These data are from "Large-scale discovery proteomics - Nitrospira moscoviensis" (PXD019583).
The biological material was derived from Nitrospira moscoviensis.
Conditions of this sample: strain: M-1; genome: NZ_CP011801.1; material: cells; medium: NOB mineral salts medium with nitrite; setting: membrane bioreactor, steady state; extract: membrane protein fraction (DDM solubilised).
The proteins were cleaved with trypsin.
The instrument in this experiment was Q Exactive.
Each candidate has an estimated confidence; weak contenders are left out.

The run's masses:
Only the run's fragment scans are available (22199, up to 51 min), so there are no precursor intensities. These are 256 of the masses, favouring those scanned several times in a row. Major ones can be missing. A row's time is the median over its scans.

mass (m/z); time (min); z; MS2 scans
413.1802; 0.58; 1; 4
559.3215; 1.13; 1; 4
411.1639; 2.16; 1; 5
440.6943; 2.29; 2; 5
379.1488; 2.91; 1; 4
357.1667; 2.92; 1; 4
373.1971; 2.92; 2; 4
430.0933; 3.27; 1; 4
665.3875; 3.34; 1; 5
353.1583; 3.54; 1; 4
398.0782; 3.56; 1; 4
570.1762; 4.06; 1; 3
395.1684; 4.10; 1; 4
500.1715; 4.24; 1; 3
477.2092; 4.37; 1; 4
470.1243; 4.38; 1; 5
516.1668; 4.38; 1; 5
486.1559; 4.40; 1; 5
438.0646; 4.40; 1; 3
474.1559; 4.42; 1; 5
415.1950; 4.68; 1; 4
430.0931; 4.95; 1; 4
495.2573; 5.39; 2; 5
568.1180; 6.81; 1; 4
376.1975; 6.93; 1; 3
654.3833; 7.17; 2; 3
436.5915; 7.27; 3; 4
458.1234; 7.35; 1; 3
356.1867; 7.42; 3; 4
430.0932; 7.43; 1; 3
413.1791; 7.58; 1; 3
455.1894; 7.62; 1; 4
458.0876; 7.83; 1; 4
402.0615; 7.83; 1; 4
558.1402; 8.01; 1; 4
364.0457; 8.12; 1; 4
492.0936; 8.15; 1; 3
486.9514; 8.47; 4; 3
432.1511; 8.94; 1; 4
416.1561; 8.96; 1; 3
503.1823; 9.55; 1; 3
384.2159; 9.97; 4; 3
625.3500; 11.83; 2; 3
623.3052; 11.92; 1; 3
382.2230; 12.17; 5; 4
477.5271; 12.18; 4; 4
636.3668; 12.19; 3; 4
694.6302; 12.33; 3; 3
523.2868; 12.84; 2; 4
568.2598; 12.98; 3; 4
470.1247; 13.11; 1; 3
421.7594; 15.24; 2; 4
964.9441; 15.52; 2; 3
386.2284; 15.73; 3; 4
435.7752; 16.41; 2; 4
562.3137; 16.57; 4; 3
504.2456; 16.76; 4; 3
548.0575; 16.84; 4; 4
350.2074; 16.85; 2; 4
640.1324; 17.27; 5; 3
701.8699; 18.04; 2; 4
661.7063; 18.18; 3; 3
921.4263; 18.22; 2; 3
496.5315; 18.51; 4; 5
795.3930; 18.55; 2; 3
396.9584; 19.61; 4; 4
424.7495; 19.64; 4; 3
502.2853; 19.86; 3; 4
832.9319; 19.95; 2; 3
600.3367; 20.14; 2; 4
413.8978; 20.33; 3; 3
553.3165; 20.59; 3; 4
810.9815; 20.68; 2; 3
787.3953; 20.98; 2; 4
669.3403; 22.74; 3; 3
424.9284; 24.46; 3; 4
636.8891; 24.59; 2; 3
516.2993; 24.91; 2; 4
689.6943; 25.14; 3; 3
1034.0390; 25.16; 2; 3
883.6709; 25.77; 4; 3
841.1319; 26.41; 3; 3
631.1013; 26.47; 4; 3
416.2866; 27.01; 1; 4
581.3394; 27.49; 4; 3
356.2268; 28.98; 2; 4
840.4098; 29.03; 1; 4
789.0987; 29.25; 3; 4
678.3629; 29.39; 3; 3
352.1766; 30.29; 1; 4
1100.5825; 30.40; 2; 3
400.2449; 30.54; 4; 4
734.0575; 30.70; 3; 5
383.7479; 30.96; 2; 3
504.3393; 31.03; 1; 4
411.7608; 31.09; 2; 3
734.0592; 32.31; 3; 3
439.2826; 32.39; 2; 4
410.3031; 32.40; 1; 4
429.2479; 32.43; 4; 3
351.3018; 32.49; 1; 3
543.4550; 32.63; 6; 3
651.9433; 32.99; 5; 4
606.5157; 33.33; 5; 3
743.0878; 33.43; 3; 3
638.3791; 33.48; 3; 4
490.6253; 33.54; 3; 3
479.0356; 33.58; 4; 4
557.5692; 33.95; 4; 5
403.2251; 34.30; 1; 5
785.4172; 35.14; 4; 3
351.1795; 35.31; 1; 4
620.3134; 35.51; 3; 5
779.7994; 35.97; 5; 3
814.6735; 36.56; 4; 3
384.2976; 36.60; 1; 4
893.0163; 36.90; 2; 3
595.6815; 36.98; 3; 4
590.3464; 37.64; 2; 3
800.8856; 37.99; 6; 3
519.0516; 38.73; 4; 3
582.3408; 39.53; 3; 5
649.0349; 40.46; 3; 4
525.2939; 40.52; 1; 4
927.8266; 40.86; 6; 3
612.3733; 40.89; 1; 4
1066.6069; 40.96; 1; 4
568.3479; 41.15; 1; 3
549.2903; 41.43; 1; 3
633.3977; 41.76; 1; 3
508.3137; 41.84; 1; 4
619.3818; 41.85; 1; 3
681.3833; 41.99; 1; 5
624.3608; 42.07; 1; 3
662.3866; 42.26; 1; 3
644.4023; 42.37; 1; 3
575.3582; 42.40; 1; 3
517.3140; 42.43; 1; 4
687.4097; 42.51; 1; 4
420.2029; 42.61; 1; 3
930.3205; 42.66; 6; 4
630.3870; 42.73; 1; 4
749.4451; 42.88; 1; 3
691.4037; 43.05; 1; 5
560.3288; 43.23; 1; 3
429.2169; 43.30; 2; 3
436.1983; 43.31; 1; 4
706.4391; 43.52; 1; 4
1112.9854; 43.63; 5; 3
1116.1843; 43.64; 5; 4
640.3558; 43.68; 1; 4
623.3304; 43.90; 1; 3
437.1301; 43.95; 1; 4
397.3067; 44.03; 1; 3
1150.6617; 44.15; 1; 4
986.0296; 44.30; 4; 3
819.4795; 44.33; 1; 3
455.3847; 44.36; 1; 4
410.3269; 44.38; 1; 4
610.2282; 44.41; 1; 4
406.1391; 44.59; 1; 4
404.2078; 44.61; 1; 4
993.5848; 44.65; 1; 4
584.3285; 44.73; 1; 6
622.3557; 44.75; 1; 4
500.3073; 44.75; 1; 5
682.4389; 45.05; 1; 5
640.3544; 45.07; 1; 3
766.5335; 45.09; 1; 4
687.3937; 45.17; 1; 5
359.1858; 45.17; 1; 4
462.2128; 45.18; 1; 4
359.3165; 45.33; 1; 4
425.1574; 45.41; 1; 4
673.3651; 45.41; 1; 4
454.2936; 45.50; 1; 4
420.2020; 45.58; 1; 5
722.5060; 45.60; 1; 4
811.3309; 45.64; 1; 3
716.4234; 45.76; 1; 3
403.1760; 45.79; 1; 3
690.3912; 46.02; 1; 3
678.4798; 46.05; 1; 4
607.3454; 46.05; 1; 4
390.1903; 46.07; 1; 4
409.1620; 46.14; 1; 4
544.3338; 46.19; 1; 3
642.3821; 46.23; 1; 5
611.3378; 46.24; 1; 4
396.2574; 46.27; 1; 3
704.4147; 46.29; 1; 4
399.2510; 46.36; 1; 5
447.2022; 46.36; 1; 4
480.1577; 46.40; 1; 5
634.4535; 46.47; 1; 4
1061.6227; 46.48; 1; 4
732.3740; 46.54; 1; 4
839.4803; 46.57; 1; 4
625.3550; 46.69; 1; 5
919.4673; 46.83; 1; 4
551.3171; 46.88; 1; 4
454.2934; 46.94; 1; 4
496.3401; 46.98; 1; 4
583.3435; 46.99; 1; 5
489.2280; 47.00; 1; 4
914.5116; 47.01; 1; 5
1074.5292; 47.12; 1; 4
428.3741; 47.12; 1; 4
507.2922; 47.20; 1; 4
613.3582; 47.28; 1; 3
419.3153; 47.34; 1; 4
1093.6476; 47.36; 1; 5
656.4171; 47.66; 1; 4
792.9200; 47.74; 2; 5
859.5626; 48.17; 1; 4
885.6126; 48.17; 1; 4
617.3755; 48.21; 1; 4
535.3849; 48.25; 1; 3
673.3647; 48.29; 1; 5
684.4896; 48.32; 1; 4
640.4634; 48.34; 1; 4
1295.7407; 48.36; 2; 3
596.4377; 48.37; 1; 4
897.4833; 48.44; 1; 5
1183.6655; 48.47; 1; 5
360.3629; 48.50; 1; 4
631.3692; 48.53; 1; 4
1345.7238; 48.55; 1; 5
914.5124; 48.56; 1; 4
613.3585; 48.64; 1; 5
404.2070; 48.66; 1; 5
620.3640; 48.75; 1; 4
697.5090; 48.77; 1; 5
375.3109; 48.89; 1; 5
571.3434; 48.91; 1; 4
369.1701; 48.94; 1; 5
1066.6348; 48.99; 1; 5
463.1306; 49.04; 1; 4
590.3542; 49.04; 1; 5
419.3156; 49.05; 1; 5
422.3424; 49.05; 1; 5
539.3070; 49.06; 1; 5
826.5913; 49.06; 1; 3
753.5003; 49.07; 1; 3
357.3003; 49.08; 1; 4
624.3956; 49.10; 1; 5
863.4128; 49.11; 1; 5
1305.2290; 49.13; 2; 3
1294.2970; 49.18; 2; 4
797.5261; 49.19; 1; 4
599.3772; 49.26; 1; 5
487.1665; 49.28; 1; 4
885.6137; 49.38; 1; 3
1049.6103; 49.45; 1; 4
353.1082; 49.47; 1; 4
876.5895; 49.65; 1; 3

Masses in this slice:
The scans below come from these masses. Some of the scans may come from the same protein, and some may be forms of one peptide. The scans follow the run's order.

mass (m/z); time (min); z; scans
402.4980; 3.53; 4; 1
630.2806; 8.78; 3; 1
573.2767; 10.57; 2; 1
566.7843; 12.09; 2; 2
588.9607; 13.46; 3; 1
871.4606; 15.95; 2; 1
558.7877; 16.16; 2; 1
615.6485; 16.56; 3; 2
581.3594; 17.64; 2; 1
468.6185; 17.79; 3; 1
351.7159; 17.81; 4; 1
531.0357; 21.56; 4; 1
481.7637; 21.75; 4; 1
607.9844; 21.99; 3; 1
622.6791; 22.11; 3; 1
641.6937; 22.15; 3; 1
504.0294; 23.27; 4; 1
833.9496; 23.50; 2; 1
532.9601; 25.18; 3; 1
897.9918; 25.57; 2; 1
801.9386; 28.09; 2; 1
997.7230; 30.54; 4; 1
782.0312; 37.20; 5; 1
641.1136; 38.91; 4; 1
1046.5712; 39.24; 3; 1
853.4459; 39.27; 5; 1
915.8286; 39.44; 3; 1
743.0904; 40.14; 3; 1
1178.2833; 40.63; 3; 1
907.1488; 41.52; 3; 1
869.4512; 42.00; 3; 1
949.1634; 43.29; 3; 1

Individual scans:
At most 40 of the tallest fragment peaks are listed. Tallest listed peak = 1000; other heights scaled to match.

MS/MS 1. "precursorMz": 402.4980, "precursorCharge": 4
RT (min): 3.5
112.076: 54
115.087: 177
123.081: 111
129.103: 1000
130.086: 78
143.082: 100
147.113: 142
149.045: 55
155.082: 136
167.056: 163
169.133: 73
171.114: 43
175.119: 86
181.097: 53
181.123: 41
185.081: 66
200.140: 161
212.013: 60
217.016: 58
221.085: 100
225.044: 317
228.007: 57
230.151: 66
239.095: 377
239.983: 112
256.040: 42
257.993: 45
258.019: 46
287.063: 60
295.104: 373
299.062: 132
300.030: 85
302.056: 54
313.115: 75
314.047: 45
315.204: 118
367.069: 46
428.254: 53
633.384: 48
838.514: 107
Peptide candidates: {"AAAKPTTKPVAKQPAK": "good, 90%"}
Source protein: Putative Murein lipoprotein (Modular protein) (NITMOv2_2049, A0A0K2GBY7)
Explained peaks:
a2: 115.087
y1-18: 129.103
y1-17: 130.086
b2: 143.082
y1: 147.113
y2-18: 200.140
y3: 315.204
y12^2: 633.384
y8: 838.514

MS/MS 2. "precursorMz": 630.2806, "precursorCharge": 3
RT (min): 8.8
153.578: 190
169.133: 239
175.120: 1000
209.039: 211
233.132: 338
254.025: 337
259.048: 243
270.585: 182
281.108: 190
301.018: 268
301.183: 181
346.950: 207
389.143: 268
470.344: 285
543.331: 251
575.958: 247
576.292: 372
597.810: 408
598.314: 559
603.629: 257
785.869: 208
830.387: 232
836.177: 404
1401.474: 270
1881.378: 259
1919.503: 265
Peptide candidates: no peptide assigned

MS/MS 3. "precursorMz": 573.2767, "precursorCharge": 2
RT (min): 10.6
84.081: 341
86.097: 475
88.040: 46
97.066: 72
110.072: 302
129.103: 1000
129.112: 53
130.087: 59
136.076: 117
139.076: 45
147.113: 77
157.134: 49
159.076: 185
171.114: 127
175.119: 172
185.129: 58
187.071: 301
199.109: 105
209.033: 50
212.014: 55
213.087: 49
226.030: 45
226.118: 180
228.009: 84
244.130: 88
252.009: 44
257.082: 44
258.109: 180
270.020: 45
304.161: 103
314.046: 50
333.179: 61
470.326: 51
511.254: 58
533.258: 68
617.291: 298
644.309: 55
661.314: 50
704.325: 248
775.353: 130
Peptide candidates: {"DAAINQAEGEK": "firm, 99%"}
Source protein: Stomatin-like protein 2 (Stoml, A0A0K2GK56)
Explained peaks:
K-17 immonium: 84.081
L/I immonium: 86.097
a1: 88.040
y1-18: 129.103
y1-17: 130.087
y1: 147.113
a2: 159.076
b2: 187.071
b3: 258.109
y3: 333.179
y5: 533.258
y6: 661.314
y7: 775.353

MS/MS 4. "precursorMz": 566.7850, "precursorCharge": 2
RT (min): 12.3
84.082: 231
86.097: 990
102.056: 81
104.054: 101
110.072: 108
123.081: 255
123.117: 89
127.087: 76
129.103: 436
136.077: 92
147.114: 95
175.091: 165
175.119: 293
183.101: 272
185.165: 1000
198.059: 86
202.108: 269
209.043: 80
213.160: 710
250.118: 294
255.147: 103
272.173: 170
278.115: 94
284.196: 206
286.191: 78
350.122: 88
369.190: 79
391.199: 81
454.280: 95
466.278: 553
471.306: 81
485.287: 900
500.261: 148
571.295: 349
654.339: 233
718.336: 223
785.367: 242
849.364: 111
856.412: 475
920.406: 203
Peptide candidates: {"VLAMM(+15.99)ANNPR": "firm, 98%"}
Source protein: Probable inorganic carbon transporter subunit DabA (dabA, A0A0K2GK39)
Explained peaks:
L/I immonium: 86.097
M immonium: 104.054
y1: 175.119
a2: 185.165
b2: 213.160
y2-17: 255.147
y2: 272.173
b3: 284.196
internal AMM(+15.99): 350.122
y3-17: 369.190
y4: 500.261
y5: 571.295
y6: 718.336
y7: 849.364
y8-64: 856.412
y8: 920.406

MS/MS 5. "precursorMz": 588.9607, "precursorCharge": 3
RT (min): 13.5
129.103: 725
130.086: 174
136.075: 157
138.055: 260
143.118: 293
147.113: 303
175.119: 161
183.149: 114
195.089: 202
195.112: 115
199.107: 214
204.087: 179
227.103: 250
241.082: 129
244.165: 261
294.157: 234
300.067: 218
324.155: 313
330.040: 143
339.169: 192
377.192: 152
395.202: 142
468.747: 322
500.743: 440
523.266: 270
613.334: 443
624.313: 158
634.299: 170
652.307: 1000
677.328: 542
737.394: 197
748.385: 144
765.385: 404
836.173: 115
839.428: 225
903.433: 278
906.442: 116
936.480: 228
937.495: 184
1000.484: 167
Peptide candidates: {"HGVTQELPPEPASM(+15.99)QK": "firm, 99%"}
Source protein: DUF2934 domain-containing protein (NITMOv2_2963, A0A0K2GEJ1)
Explained peaks:
y1-18: 129.103
y1-17: 130.086
y1: 147.113
b2: 195.089
internal PP: 195.112
internal PE-28: 199.107
internal PE: 227.103
b3: 294.157
internal PPE: 324.155
y6^2: 339.169
b4-18: 377.192
b4: 395.202
y9-64^2: 468.747
y9^2: 500.743
b5: 523.266
y6-64: 613.334
a6: 624.313
b6-18: 634.299
b6: 652.307
y6: 677.328
a7: 737.394
b7: 765.385
y8-64: 839.428
y8: 903.433
y9-64: 936.480
y9: 1000.484

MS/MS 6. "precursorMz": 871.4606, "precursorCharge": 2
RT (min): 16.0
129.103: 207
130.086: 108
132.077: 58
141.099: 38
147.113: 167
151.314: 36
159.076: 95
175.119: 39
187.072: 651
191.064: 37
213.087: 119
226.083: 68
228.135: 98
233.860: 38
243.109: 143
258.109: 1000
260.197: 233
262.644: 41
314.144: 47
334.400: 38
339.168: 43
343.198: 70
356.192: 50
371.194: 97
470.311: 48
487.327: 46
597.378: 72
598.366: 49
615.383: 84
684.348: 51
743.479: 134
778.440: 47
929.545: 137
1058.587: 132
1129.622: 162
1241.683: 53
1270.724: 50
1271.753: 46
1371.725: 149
Against scan 3, this peptide measures about 596.37 Da heavier. Recurring here: that scan's b2, b3 and y1. Moved by the same mass: that scan's y3 to 929.545 (y8 here), y5 to 1129.622 (y10 here), y7 to 1371.725 (y12 here).
Peptide candidates: {"DAAINQAEGEKQQVIK": "firm, 99%"}
Source protein: Stomatin-like protein 2 (Stoml, A0A0K2GK56)
Explained peaks:
y1-18: 129.103
y1-17: 130.086
y1: 147.113
a2: 159.076
b2: 187.072
internal IN: 228.135
internal NQ: 243.109
b3: 258.109
y2: 260.197
internal NQA: 314.144
a4: 343.198
internal INQ: 356.192
b4: 371.194
y4: 487.327
y5: 615.383
y6: 743.479
y8: 929.545
y9: 1058.587
y10: 1129.622
y12: 1371.725

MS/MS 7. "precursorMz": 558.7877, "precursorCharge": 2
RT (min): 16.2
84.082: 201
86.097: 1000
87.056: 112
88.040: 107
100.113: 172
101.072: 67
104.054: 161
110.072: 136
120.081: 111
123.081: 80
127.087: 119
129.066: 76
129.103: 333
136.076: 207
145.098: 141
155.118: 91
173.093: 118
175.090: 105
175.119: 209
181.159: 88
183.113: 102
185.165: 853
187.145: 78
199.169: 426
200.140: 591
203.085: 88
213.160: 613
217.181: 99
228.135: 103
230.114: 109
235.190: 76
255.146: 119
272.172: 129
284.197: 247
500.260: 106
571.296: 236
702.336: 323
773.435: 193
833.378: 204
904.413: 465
Compared with scan 4, the neutral mass is about 15.99 Da lighter. Recurring here: scan 4's b2, b3, y1, y2, y4 and y5. Shifted by that mass: that scan's y6 to 702.336, y7 to 833.378, y8 to 904.413.
Peptide candidates: {"VLAMMANNPR": "firm, 99%"}
Source protein: Probable inorganic carbon transporter subunit DabA (dabA, A0A0K2GK39)
Explained peaks:
L/I immonium: 86.097
N immonium: 87.056
M immonium: 104.054
internal AM-28: 175.090
y1: 175.119
a2: 185.165
internal AM: 203.085
b2: 213.160
y2-17: 255.146
y2: 272.172
b3: 284.197
y4: 500.260
y5: 571.296
y6: 702.336
y7: 833.378
y8: 904.413

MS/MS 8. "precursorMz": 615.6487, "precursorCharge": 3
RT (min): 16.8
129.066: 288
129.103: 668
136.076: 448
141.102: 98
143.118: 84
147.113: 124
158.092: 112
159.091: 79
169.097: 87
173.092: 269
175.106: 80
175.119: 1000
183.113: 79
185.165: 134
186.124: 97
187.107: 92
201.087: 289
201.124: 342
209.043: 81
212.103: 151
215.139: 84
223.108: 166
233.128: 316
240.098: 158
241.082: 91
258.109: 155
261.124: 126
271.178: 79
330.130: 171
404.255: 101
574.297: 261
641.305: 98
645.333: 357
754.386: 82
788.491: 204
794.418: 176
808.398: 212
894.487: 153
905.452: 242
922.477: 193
Peptide candidates: {"EQTSGRLPAPYAGQVDR": "good, 90%"}
Source protein: Probable inorganic carbon transporter subunit DabA (dabA, A0A0K2GK39)
Explained peaks:
internal AG: 129.066
Y immonium: 136.076
internal PA-28: 141.102
y1-17: 158.092
internal PA: 169.097
y1: 175.119
internal PY-28: 233.128
b2-18: 240.098
b2-17: 241.082
b2: 258.109
internal PY: 261.124
y5: 574.297
b6-18: 641.305
y6: 645.333
b7-18: 754.386
y15^2: 794.418
y7: 808.398
y8: 905.452
b9-18: 922.477

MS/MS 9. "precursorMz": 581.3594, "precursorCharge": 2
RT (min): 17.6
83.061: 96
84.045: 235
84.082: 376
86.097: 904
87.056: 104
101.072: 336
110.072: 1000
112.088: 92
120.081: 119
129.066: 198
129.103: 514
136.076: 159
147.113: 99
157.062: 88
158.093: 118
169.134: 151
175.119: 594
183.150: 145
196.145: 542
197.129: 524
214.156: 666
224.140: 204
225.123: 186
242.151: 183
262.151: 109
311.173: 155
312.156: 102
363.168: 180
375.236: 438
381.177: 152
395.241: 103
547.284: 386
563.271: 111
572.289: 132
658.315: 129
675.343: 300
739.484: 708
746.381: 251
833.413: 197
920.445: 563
Peptide candidates: {"ATLHPIQIIR": "tentative, 60%", "something unlisted": "tentative, 40%"}
Source protein: Putative Fe-S oxidoreductase (NITMOv2_4340, A0A0K2GIF4), if the peptide is right
Explained peaks:
Q-17 immonium: 84.045
L/I immonium: 86.097
Q immonium: 101.072
H immonium: 110.072
R-17 immonium: 112.088
y1-17: 158.093
y1: 175.119
y6: 739.484

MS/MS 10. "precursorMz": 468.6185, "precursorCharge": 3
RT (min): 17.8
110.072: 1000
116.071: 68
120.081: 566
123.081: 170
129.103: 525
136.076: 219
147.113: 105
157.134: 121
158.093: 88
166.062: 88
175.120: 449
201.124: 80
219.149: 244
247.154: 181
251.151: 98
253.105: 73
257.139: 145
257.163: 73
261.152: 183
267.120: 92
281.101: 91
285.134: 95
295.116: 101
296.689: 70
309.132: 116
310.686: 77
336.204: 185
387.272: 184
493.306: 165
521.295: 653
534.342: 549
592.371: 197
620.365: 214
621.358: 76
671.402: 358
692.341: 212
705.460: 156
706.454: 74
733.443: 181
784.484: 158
Peptide candidates: {"IRNHVIHFLVR": "firm, 99%"}
Source protein: ABC transporter, ATP-binding protein NrtD (NITMOv2_1273, A0A0K2G9Q5)
Explained peaks:
H immonium: 110.072
F immonium: 120.081
y1-17: 158.093
y1: 175.120
internal IH: 251.151
internal HF-28: 257.139
y2-17: 257.163
b4^2: 261.152
internal HF: 285.134
b5^2: 310.686
y5^2: 336.204
y3: 387.272
b4: 521.295
y4: 534.342
a5: 592.371
b5: 620.365
y5: 671.402
b6: 733.443
y6: 784.484

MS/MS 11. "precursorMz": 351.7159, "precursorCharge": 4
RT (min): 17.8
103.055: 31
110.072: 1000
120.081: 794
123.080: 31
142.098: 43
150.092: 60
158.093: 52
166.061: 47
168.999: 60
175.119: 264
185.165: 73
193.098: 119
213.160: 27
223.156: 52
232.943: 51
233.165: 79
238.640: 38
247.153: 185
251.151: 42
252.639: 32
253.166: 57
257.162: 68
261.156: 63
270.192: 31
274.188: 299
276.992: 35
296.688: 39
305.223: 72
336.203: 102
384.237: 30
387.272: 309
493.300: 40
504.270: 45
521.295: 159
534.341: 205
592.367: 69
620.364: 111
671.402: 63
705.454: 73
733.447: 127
Same neutral mass as scan 10, in a different charge state and at about the same time. Recurring here: scan 10's b4, b5, b6, y1, y3, y4, y5 and y5^2.
Peptide candidates: {"IRNHVIHFLVR": "firm, 99%"}
Source protein: ABC transporter, ATP-binding protein NrtD (NITMOv2_1273, A0A0K2G9Q5)
Explained peaks:
H immonium: 110.072
F immonium: 120.081
y1-17: 158.093
y1: 175.119
internal VI-28: 185.165
internal VI: 213.160
internal IH-28: 223.156
internal IH: 251.151
b4-17^2: 252.639
b2-17: 253.166
y2-17: 257.162
b2: 270.192
y2: 274.188
y5^2: 336.203
b3: 384.237
y3: 387.272
a4: 493.300
b4-17: 504.270
b4: 521.295
y4: 534.341
a5: 592.367
b5: 620.364
y5: 671.402
a6: 705.454
b6: 733.447

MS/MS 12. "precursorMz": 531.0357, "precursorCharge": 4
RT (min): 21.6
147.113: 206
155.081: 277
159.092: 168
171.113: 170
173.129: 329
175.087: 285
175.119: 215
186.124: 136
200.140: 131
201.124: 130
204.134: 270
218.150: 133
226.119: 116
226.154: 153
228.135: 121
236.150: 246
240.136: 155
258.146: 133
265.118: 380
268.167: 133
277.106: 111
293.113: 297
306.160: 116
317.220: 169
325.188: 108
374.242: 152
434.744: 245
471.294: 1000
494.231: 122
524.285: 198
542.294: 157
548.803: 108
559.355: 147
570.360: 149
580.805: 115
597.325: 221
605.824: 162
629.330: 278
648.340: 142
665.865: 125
Peptide candidates: {"YEIKNITPPKDVLNAM(+15.99)EK selected as M+2": "fair, 75%", "something unlisted": "speculative, 25%"}
Source protein: Stomatin-like protein 2 (Stoml, A0A0K2GK56), if the peptide is right
Explained peaks:
y1: 147.113
y2-18: 258.146
a2: 265.118
b2: 293.113
y4: 494.231
y10-64^2: 548.803
y10^2: 580.805
y11^2: 629.330
b5: 648.340

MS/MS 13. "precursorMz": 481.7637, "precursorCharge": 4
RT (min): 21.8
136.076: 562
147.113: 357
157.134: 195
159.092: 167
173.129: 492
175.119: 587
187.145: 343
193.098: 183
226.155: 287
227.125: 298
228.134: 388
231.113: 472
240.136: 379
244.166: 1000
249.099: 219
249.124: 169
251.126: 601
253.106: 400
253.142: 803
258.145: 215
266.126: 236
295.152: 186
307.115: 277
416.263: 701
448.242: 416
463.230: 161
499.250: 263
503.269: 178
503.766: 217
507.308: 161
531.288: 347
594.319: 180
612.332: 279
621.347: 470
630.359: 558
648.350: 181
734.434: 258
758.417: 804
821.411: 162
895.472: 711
Peptide candidates: {"EKTGTIASLQHQVDQLR": "firm, 99%"}
Source protein: Putative Murein lipoprotein (Modular protein) (NITMOv2_2049, A0A0K2GBY7)
Explained peaks:
y1: 175.119
b2-18: 240.136
b2: 258.145
y3: 416.263
y7^2: 448.242
b5-18: 499.250
y8-18^2: 503.269
y8-18^2+i: 503.766
y4: 531.288
y10^2: 612.332
y5: 630.359
y6: 758.417
y7: 895.472

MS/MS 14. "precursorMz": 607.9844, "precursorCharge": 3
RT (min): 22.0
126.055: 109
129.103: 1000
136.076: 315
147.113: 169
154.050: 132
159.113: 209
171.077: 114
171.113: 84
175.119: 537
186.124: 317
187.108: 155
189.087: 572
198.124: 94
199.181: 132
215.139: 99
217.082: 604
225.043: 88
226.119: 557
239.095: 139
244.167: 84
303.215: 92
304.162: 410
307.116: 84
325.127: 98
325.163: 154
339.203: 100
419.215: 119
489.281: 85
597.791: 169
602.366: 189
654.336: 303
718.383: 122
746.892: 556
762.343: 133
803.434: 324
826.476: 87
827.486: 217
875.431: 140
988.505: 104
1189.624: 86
Peptide candidates: {"SEIGKIELDRTFEER": "firm, 99%"}
Source protein: Stomatin-like protein 2 (Stoml, A0A0K2GK56)
Explained peaks:
internal IG: 171.113
y1: 175.119
internal GK: 186.124
a2: 189.087
b2: 217.082
y2: 304.162
y6^2: 419.215
y9^2: 597.791
y10^2: 654.336
y11^2: 718.383
y12^2: 746.892
y13^2: 803.434

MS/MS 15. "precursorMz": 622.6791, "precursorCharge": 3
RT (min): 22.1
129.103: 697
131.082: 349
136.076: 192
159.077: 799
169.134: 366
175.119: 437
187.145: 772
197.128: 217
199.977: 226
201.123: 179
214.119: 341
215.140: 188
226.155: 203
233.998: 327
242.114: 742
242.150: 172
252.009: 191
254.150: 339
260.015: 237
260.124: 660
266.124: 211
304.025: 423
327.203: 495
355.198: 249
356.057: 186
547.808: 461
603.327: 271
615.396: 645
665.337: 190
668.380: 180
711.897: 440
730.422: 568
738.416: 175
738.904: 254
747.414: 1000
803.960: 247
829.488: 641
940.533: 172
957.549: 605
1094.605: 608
Peptide candidates: {"TGTIASLQHQVDQLRAK": "firm, 99%"}
Source protein: Putative Murein lipoprotein (Modular protein) (NITMOv2_2049, A0A0K2GBY7)
Explained peaks:
y1-18: 129.103
a2: 131.082
b2: 159.077
internal TI-28: 187.145
internal TI-18: 197.128
y2-17: 201.123
internal TI: 215.140
b3-18: 242.114
internal LQ: 242.150
b3: 260.124
internal QH: 266.124
b4-18: 355.198
y9^2: 547.808
y10-17^2: 603.327
y5: 615.396
y11^2: 668.380
y12^2: 711.897
y6: 730.422
y13-18^2: 738.416
y13-17^2: 738.904
y13^2: 747.414
y14^2: 803.960
y7: 829.488
y8: 957.549
y9: 1094.605

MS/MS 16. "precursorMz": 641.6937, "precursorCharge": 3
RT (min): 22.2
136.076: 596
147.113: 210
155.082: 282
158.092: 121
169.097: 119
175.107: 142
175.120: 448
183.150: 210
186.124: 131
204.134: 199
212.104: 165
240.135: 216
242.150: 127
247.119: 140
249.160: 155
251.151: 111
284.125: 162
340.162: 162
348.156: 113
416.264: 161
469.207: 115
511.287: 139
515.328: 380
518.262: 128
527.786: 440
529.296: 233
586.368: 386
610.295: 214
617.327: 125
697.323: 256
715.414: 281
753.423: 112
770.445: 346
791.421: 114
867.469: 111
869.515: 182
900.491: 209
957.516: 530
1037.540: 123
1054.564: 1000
Peptide candidates: {"KVAETIQVPGGQEAVQLR": "firm, 99%"}
Source protein: Stomatin-like protein 2 (Stoml, A0A0K2GK56)
Explained peaks:
internal PG: 155.082
y1-17: 158.092
y1: 175.120
internal PGG: 212.104
internal IQ: 242.150
internal PGGQ: 340.162
y3: 416.264
internal PGGQE: 469.207
b5-18: 511.287
y4: 515.328
y10^2: 527.786
b5: 529.296
y5: 586.368
y6: 715.414
b7-17: 753.423
b7: 770.445
b8: 869.515
y8: 900.491
y9: 957.516
y10-17: 1037.540
y10: 1054.564

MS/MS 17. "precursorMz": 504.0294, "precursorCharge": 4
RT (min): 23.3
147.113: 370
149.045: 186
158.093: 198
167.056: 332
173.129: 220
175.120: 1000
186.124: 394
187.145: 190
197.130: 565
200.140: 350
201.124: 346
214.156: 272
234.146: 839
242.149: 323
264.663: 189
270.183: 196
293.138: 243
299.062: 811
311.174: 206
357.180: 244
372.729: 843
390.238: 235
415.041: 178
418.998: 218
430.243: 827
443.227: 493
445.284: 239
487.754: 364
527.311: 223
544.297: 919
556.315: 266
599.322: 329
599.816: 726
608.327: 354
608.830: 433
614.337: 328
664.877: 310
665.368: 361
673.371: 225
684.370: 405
Peptide candidates: {"AKQDLQIQLDDLSRVNR selected as M+1": "firm, 98%"}
Source protein: Putative Murein lipoprotein (Modular protein) (NITMOv2_2049, A0A0K2GBY7)
Explained peaks:
y1-17: 158.093
internal LS-28: 173.129
y1: 175.120
b2: 200.140
internal LS: 201.124
internal LQ-28: 214.156
internal LQ: 242.149
b3-17: 311.174
internal QDL: 357.180
y6^2: 372.729
y7^2: 430.243
b4: 443.227
y8^2: 487.754
y4-17: 527.311
y9^2: 544.297
b5: 556.315
y10-18^2: 599.322
y10-17^2: 599.816
y10^2: 608.327
y10^2+i: 608.830
y5-17: 614.337
y11^2: 664.877
b6: 684.370

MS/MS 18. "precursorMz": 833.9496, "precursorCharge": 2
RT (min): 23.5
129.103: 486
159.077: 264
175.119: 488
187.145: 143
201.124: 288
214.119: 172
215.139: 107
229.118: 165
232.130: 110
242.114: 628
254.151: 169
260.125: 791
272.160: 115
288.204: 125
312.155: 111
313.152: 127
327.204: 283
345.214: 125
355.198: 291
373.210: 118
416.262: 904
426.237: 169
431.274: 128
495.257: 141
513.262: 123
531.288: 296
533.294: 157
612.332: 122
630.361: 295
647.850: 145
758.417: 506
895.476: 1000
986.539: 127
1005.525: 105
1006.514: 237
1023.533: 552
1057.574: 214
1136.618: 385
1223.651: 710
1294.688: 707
Relative to scan 15, this peptide measures about 199.13 Da lighter. The peaks in common include that scan's b2 and b3. Moved by the same mass: scan 15's y5 to 416.262 (y3 here), y6 to 531.288 (y4 here), y7 to 630.361 (y5 here), y8 to 758.417 (y6 here), y9 to 895.476 (y7 here).
Peptide candidates: {"TGTIASLQHQVDQLR": "firm, 99%"}
Source protein: Putative Murein lipoprotein (Modular protein) (NITMOv2_2049, A0A0K2GBY7)
Explained peaks:
b2: 159.077
y1: 175.119
internal TI-28: 187.145
internal SL: 201.124
internal TI: 215.139
a3: 232.130
b3-18: 242.114
internal GTI-18: 254.151
b3: 260.125
internal GTI: 272.160
y2: 288.204
a4: 345.214
b4-18: 355.198
b4: 373.210
y3: 416.262
b5-18: 426.237
y4: 531.288
y10^2: 612.332
y5: 630.361
y11^2: 647.850
y6: 758.417
y7: 895.476
y8-18: 1005.525
y8-17: 1006.514
y8: 1023.533
b11: 1136.618
y10: 1223.651
y11: 1294.688

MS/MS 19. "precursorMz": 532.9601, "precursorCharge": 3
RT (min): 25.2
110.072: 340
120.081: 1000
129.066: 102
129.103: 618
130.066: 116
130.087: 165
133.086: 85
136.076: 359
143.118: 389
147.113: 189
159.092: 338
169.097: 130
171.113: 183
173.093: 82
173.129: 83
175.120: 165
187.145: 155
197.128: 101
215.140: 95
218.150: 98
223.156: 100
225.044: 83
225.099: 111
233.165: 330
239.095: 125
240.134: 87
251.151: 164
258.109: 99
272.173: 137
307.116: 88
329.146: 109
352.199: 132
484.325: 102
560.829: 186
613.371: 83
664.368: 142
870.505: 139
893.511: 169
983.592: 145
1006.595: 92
Peptide candidates: {"VAEQYITKFGELAK": "good, 90%"}
Source protein: Stomatin-like protein 2 (Stoml, A0A0K2GK56)
Explained peaks:
F immonium: 120.081
y1-18: 129.103
y1-17: 130.087
Y immonium: 136.076
a2: 143.118
y1: 147.113
b2: 171.113
y2: 218.150
internal AEQ: 329.146
y6: 664.368
y8: 893.511
y9: 1006.595
Probable co-eluting peptide: FLTIHLEKELVPR, charge 3, m/z 532.32; its peaks: y1 175.120, y2 272.173, y4 484.325, y5 613.371, y7 870.505, y8 983.592

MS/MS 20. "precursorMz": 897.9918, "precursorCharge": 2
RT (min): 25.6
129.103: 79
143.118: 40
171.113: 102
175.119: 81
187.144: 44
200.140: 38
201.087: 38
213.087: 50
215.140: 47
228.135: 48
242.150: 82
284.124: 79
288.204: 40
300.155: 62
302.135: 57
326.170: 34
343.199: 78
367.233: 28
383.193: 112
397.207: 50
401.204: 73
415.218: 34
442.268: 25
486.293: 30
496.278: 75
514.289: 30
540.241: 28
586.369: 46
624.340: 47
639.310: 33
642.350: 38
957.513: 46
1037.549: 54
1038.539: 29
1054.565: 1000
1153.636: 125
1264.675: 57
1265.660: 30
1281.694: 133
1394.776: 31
Against scan 16, this peptide measures about 128.09 Da lighter. Recurring here: that scan's y1, y5, y9 and y10. Shifted by that mass: scan 16's b5 to 401.204 (b4 here), b7 to 642.350 (b6 here).
Peptide candidates: {"VAETIQVPGGQEAVQLR": "firm, 99%"}
Source protein: Stomatin-like protein 2 (Stoml, A0A0K2GK56)
Explained peaks:
a2: 143.118
b2: 171.113
y1: 175.119
internal TI-28: 187.144
internal QV-28: 200.140
internal AE: 201.087
internal TI: 215.140
internal QV: 228.135
internal IQ: 242.150
internal AET-18: 284.124
y2: 288.204
b3: 300.155
internal AET: 302.135
internal TIQ: 343.199
b4-18: 383.193
b4: 401.204
internal AETI: 415.218
internal TIQV: 442.268
a5: 486.293
b5-18: 496.278
b5: 514.289
internal PGGQEA: 540.241
y5: 586.369
b6-18: 624.340
b6: 642.350
y9: 957.513
y10-17: 1037.549
y10: 1054.565
y11: 1153.636
y12-17: 1264.675
y12: 1281.694
y13: 1394.776

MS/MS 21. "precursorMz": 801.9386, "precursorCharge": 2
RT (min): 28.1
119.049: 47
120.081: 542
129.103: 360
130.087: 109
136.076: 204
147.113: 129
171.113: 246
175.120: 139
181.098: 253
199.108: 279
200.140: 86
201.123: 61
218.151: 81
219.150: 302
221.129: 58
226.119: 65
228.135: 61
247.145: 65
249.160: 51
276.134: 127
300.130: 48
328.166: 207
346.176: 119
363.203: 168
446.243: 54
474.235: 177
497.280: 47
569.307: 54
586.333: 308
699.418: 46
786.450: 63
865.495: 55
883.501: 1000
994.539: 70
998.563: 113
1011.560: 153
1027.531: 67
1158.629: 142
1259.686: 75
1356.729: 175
Peptide candidates: {"FVPTFQPSLPQRVS": "firm, 99%"}
Source protein: Putative polysaccharide biosynthesis protein EpsC (epsC, A0A0K2GFY8)
Explained peaks:
F immonium: 120.081
internal PT-28: 171.113
internal PT-18: 181.098
internal PT: 199.108
internal SL: 201.123
a2: 219.150
internal QP: 226.119
b2: 247.145
internal FQ: 276.134
internal PTF-18: 328.166
internal PTF: 346.176
internal PTFQ: 474.235
y9-18^2: 497.280
y5-17: 569.307
y5: 586.333
y6: 699.418
y7: 786.450
y8-18: 865.495
y8: 883.501
y9-17: 994.539
y9: 1011.560
y10: 1158.629
y11: 1259.686
y12: 1356.729

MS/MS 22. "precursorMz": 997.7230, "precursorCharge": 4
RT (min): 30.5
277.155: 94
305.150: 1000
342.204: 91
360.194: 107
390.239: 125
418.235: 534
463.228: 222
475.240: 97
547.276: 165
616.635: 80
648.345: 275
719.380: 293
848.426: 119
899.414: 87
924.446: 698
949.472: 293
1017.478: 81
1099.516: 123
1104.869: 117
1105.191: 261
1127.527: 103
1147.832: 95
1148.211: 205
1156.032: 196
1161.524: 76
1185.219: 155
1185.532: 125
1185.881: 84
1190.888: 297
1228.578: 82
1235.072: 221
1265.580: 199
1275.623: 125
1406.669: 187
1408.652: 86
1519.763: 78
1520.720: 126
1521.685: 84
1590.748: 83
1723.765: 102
Peptide candidates: unassigned

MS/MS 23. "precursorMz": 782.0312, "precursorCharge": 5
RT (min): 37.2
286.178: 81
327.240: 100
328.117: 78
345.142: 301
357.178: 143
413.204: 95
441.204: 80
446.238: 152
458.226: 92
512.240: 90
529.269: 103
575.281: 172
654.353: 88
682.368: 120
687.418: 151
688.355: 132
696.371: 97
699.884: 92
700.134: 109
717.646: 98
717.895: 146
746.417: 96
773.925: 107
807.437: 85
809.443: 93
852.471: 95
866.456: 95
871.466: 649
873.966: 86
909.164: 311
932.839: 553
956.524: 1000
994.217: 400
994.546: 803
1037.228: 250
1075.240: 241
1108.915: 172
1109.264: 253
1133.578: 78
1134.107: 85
Peptide candidates: not identified

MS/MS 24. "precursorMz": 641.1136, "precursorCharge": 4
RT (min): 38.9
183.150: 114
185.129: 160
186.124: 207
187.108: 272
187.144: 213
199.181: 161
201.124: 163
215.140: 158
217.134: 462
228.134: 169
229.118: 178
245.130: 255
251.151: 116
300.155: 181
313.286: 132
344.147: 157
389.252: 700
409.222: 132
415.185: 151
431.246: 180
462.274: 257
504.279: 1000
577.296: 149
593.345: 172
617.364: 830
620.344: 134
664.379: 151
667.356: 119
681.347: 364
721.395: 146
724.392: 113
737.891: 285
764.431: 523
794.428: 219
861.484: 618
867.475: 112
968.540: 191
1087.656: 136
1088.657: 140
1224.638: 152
Peptide candidates: {"LGKYSATLDAGFHILLPFIDTIR": "firm, 99%"}
Source protein: Stomatin-like protein 2 (Stoml, A0A0K2GK56)
Explained peaks:
y3-18^2: 186.124
internal TL-28: 187.144
internal LD-28: 201.124
internal TL: 215.140
internal PF-28: 217.134
internal LD: 229.118
internal PF: 245.130
internal HI: 251.151
internal LDA: 300.155
y3: 389.252
b8-17^2: 409.222
y7^2: 431.246
b4: 462.274
y4: 504.279
y5: 617.364
b6: 620.344
b13^2: 681.347
b7: 721.395
b14^2: 737.891
y6: 764.431
b15^2: 794.428
y7: 861.484
y9: 1087.656
y9+i: 1088.657
b12: 1224.638

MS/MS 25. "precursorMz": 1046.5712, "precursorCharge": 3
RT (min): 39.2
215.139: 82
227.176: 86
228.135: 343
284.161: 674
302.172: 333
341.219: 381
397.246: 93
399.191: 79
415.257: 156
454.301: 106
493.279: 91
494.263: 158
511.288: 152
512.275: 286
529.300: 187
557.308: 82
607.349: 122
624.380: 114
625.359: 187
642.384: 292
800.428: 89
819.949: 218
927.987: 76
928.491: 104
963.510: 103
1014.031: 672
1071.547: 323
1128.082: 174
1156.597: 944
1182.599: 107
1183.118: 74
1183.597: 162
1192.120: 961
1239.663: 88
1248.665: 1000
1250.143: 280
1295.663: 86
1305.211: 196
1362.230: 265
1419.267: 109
Peptide candidates: {"STLLNIIAGLDTASEGGVLLGGREVSGPGLDR": "good, 90%"}
Source protein: ABC transporter, ATP-binding protein NrtD (NITMOv2_1273, A0A0K2G9Q5)
Explained peaks:
internal TL: 215.139
internal LL: 227.176
internal LN: 228.135
b3-18: 284.161
b3: 302.172
internal LLN: 341.219
b4-18: 397.246
b4: 415.257
internal LLNI: 454.301
b5-18: 511.288
b5-17: 512.275
b5: 529.300
y5: 557.308
b6-18: 624.380
b6-17: 625.359
b6: 642.384
y8: 800.428
y17^2: 819.949
y19^2: 927.987
y19^2+i: 928.491
y20^2: 963.510
y21^2: 1014.031
y22^2: 1071.547
y23^2: 1128.082
y24^2: 1156.597
y12-17: 1182.599
y25-18^2: 1183.118
y25-17^2: 1183.597
y25^2: 1192.120
y26-18^2: 1239.663
y26^2: 1248.665
y13-17: 1295.663
y27^2: 1305.211
y28^2: 1362.230

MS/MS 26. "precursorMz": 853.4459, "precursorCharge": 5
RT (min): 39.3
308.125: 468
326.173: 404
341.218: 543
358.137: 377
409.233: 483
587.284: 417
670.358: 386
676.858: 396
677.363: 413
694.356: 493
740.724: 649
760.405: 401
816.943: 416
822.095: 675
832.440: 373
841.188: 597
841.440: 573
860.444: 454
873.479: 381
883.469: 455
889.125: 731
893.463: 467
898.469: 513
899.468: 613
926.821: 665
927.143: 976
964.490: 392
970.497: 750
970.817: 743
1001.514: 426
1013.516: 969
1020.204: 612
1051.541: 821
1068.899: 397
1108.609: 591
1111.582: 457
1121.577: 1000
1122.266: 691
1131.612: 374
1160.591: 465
Peptide candidates: unknown

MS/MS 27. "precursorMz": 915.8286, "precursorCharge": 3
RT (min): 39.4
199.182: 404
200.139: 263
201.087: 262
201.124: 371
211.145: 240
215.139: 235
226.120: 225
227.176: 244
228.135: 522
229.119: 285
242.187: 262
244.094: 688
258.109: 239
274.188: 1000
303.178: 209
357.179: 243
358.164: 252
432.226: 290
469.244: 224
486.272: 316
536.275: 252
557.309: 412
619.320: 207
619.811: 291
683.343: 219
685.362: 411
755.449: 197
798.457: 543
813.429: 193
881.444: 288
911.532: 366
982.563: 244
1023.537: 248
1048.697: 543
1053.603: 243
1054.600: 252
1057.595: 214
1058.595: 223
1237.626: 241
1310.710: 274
Peptide candidates: {"VDGRPAAVDLNEVVGEAAALLQAPDVR": "good, 90%"}
Source protein: histidine kinase (NITMOv2_2503, A0A0K2GD94)
Explained peaks:
internal LL-28: 199.182
internal LN-28: 200.139
internal EA: 201.087
internal DL-28: 201.124
internal LL: 227.176
internal LN: 228.135
internal DL: 229.119
internal NE: 244.094
internal GEA: 258.109
y2: 274.188
internal LNE: 357.179
b9-18^2: 432.226
y4-17: 469.244
y4: 486.272
y5: 557.309
b12^2: 619.320
y6: 685.362
y7: 798.457
b9: 881.444
y8: 911.532
y9: 982.563
y10: 1053.603
y10+i: 1054.600
b12: 1237.626
y13: 1310.710

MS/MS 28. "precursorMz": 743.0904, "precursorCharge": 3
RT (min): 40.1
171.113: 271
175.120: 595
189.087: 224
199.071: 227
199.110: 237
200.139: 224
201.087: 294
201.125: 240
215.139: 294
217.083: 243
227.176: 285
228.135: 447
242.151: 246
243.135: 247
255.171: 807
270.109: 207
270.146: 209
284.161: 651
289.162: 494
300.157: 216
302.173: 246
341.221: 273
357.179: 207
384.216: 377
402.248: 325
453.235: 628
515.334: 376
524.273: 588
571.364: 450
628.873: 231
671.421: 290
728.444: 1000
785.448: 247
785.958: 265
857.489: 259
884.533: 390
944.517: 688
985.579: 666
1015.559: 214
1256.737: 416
Peptide candidates: {"STLLNIIAGLDTASEGGVLLGGR": "good, 90%"}
Source protein: ABC transporter, ATP-binding protein NrtD (NITMOv2_1273, A0A0K2G9Q5)
Explained peaks:
y1: 175.120
b2: 189.087
internal LGG: 228.135
internal IAG: 242.151
b3-18: 284.161
y3: 289.162
b3: 302.173
internal LLN: 341.221
internal AGLD: 357.179
y4: 402.248
y5: 515.334
y7: 671.421
y8: 728.444
y9: 857.489
y10: 944.517
y11: 1015.559

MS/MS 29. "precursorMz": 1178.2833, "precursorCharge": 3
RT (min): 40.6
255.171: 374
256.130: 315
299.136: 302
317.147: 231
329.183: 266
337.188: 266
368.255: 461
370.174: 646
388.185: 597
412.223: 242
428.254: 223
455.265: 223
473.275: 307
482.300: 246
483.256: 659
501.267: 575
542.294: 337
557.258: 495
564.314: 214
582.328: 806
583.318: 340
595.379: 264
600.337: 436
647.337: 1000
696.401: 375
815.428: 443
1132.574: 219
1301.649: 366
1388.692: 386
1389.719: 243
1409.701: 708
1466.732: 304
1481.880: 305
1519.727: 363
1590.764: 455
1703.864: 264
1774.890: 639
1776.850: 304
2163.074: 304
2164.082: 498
Peptide candidates: {"ATNTLVLPASVSDVGSMIALAMSAMRQPAPGSTAKS selected as M+2": "good, 90%"}
Source protein: Stomatin-like protein 2 (Stoml, A0A0K2GK56)
Explained peaks:
internal PAS: 256.130
internal TNT-18: 299.136
internal TNT: 317.147
internal NTL: 329.183
b4-18: 370.174
b4: 388.185
internal NTLV: 428.254
a5: 473.275
b5-18: 483.256
b5: 501.267
internal PGSTAK: 542.294
internal PASVSD: 557.258
b6-18: 582.328
b6-17: 583.318
b6: 600.337
y7: 647.337
b7-17: 696.401
y9: 815.428
y13: 1301.649
y14: 1388.692
y29^2: 1409.701
y15: 1519.727
y16: 1590.764
y17: 1703.864
y18: 1774.890
y22: 2163.074
y22+i: 2164.082

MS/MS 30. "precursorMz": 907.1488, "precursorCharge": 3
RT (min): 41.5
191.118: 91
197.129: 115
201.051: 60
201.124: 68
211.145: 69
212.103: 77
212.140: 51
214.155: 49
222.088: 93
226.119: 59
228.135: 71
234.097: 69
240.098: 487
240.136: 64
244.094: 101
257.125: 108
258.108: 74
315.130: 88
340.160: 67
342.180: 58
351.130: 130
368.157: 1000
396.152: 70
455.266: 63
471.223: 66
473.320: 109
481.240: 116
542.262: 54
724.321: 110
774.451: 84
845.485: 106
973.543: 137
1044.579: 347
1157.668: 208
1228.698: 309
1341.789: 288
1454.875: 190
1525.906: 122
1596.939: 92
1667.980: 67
Peptide candidates: {"(-17.03)-QQQINEAEGAAAAILAIAQATAEGLRK": "good, 90%"}
Source protein: Stomatin-like protein 2 (Stoml, A0A0K2GK56)
Explained peaks:
a2: 212.103
b2-18: 222.088
internal IN: 228.135
b2: 240.098
internal NE: 244.094
internal QQ: 257.125
internal AEG: 258.108
internal NEA: 315.130
a3: 340.160
b3-17: 351.130
b3: 368.157
y4: 473.320
b4: 481.240
b6: 724.321
y7: 774.451
y8: 845.485
y9: 973.543
y10: 1044.579
y11: 1157.668
y12: 1228.698
y13: 1341.789
y14: 1454.875
y15: 1525.906
y16: 1596.939
y17: 1667.980

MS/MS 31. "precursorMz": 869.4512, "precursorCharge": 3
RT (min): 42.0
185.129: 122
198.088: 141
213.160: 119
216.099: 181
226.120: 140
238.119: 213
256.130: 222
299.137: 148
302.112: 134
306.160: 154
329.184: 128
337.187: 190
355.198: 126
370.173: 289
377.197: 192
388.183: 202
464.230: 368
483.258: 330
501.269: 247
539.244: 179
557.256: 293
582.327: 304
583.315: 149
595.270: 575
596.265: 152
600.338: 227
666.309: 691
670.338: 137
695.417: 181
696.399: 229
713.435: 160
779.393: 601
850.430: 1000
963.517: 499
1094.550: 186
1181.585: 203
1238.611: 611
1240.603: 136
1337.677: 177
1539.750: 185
Peptide candidates: {"ATNTLVLPASVSDVGSMIALAMSAMR": "firm, 99%"}
Source protein: Stomatin-like protein 2 (Stoml, A0A0K2GK56)
Explained peaks:
internal IA: 185.129
internal TN-18: 198.088
internal LV: 213.160
internal TN: 216.099
internal PAS-18: 238.119
internal PAS: 256.130
y2: 306.160
internal NTL: 329.184
internal PASV: 355.198
b4-18: 370.173
y3: 377.197
b4: 388.183
y4: 464.230
b5-18: 483.258
b5: 501.269
internal PASVSD: 557.256
b6-18: 582.327
b6-17: 583.315
y5: 595.270
b6: 600.338
y6: 666.309
b7-18: 695.417
b7-17: 696.399
y7: 779.393
y8: 850.430
y9: 963.517
y10: 1094.550
y11: 1181.585
y12: 1238.611
y13: 1337.677
y15: 1539.750

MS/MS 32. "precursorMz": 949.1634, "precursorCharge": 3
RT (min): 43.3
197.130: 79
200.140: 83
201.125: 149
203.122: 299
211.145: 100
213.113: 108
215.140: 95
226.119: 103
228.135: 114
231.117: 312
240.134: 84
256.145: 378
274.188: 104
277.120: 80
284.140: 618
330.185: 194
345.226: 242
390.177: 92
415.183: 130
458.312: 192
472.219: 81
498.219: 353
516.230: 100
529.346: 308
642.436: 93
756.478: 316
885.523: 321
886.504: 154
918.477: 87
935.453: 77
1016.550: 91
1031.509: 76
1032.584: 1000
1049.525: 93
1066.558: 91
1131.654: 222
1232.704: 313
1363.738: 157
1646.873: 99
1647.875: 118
Peptide candidates: {"MVVFQNFSLMPWMTVFENIALAVR selected as M+2": "firm, 98%"}
Source protein: ABC transporter, ATP-binding protein NrtD (NITMOv2_1273, A0A0K2G9Q5)
Explained peaks:
internal NI-28: 200.140
internal SL: 201.125
a2: 203.122
internal NI: 228.135
b2: 231.117
internal PW-28: 256.145
y2: 274.188
internal FE: 277.120
internal PW: 284.140
b3: 330.185
y3: 345.226
internal FQN: 390.177
internal MPW: 415.183
y4: 458.312
internal PWMT: 516.230
y5: 529.346
y6: 642.436
y7: 756.478
y8: 885.523
b8-18: 935.453
y9: 1032.584
b9-17: 1049.525
b9: 1066.558
y10: 1131.654
y11: 1232.704
y12: 1363.738
y14: 1646.873
y14+i: 1647.875

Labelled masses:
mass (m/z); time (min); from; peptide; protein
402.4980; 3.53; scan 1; AAAKPTTKPVAKQPAK; Putative Murein lipoprotein (Modular protein) (A0A0K2GBY7)
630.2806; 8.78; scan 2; no label; -
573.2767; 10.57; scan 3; DAAINQAEGEK; Stoml
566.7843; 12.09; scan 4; VLAMM(+15.99)ANNPR; dabA
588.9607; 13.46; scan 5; HGVTQELPPEPASM(+15.99)QK; DUF2934 domain-containing protein (A0A0K2GEJ1)
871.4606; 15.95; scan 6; DAAINQAEGEKQQVIK; Stoml
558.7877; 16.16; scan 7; VLAMMANNPR; dabA
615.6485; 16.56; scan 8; EQTSGRLPAPYAGQVDR; dabA
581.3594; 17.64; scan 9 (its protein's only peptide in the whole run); ATLHPIQIIR (uncertain); Putative Fe-S oxidoreductase (A0A0K2GIF4), if the peptide is right (rests on one peptide)
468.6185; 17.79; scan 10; IRNHVIHFLVR; ABC transporter, ATP-binding protein NrtD (A0A0K2G9Q5)
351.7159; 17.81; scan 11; IRNHVIHFLVR; ABC transporter, ATP-binding protein NrtD (A0A0K2G9Q5)
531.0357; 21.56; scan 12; YEIKNITPPKDVLNAM(+15.99)EK selected as M+2 (uncertain); Stoml, if the peptide is right
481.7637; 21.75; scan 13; EKTGTIASLQHQVDQLR; Putative Murein lipoprotein (Modular protein) (A0A0K2GBY7)
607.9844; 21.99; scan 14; SEIGKIELDRTFEER; Stoml
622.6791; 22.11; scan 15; TGTIASLQHQVDQLRAK; Putative Murein lipoprotein (Modular protein) (A0A0K2GBY7)
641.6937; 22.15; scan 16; KVAETIQVPGGQEAVQLR; Stoml
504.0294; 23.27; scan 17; AKQDLQIQLDDLSRVNR selected as M+1; Putative Murein lipoprotein (Modular protein) (A0A0K2GBY7)
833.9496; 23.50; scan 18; TGTIASLQHQVDQLR; Putative Murein lipoprotein (Modular protein) (A0A0K2GBY7)
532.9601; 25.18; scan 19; VAEQYITKFGELAK; Stoml
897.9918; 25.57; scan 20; VAETIQVPGGQEAVQLR; Stoml
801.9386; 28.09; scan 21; FVPTFQPSLPQRVS; epsC
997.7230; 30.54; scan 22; no label; -
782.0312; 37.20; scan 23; no label; -
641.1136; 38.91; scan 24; LGKYSATLDAGFHILLPFIDTIR; Stoml
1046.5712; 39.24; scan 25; STLLNIIAGLDTASEGGVLLGGREVSGPGLDR; ABC transporter, ATP-binding protein NrtD (A0A0K2G9Q5)
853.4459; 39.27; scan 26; no label; -
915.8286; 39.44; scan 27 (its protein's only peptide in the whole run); VDGRPAAVDLNEVVGEAAALLQAPDVR; histidine kinase (A0A0K2GD94) (rests on one peptide)
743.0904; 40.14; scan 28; STLLNIIAGLDTASEGGVLLGGR; ABC transporter, ATP-binding protein NrtD (A0A0K2G9Q5)
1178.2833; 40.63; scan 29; ATNTLVLPASVSDVGSMIALAMSAMRQPAPGSTAKS selected as M+2; Stoml
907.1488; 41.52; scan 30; (-17.03)-QQQINEAEGAAAAILAIAQATAEGLRK; Stoml
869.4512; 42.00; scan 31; ATNTLVLPASVSDVGSMIALAMSAMR; Stoml
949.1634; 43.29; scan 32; MVVFQNFSLMPWMTVFENIALAVR selected as M+2; ABC transporter, ATP-binding protein NrtD (A0A0K2G9Q5)

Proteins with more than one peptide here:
- Scans 1, 13, 15, 17 and 18: 5 peptides of Putative Murein lipoprotein (Modular protein) (NITMOv2_2049, A0A0K2GBY7). These scans cover residues 64-99 and 112-127 of its 135 residues.
- Scans 3, 6, 14, 16, 19, 20, 24, 29, 30 and 31: 10 peptides of Stomatin-like protein 2 (Stoml, A0A0K2GK56). These scans cover residues 37-59, 121-135, 197-212 and 219-312 of its 312 residues. Scan 12 may belong here too.
- Scans 4, 7 and 8: 2 peptides of Probable inorganic carbon transporter subunit DabA (dabA, A0A0K2GK39). These scans cover residues 357-373 and 794-803 of its 1079 residues.
- Scans 10, 11, 25, 28 and 32: 4 peptides of ABC transporter, ATP-binding protein NrtD (NITMOv2_1273, A0A0K2G9Q5). These scans cover residues 49-104 and 246-256 of its 280 residues.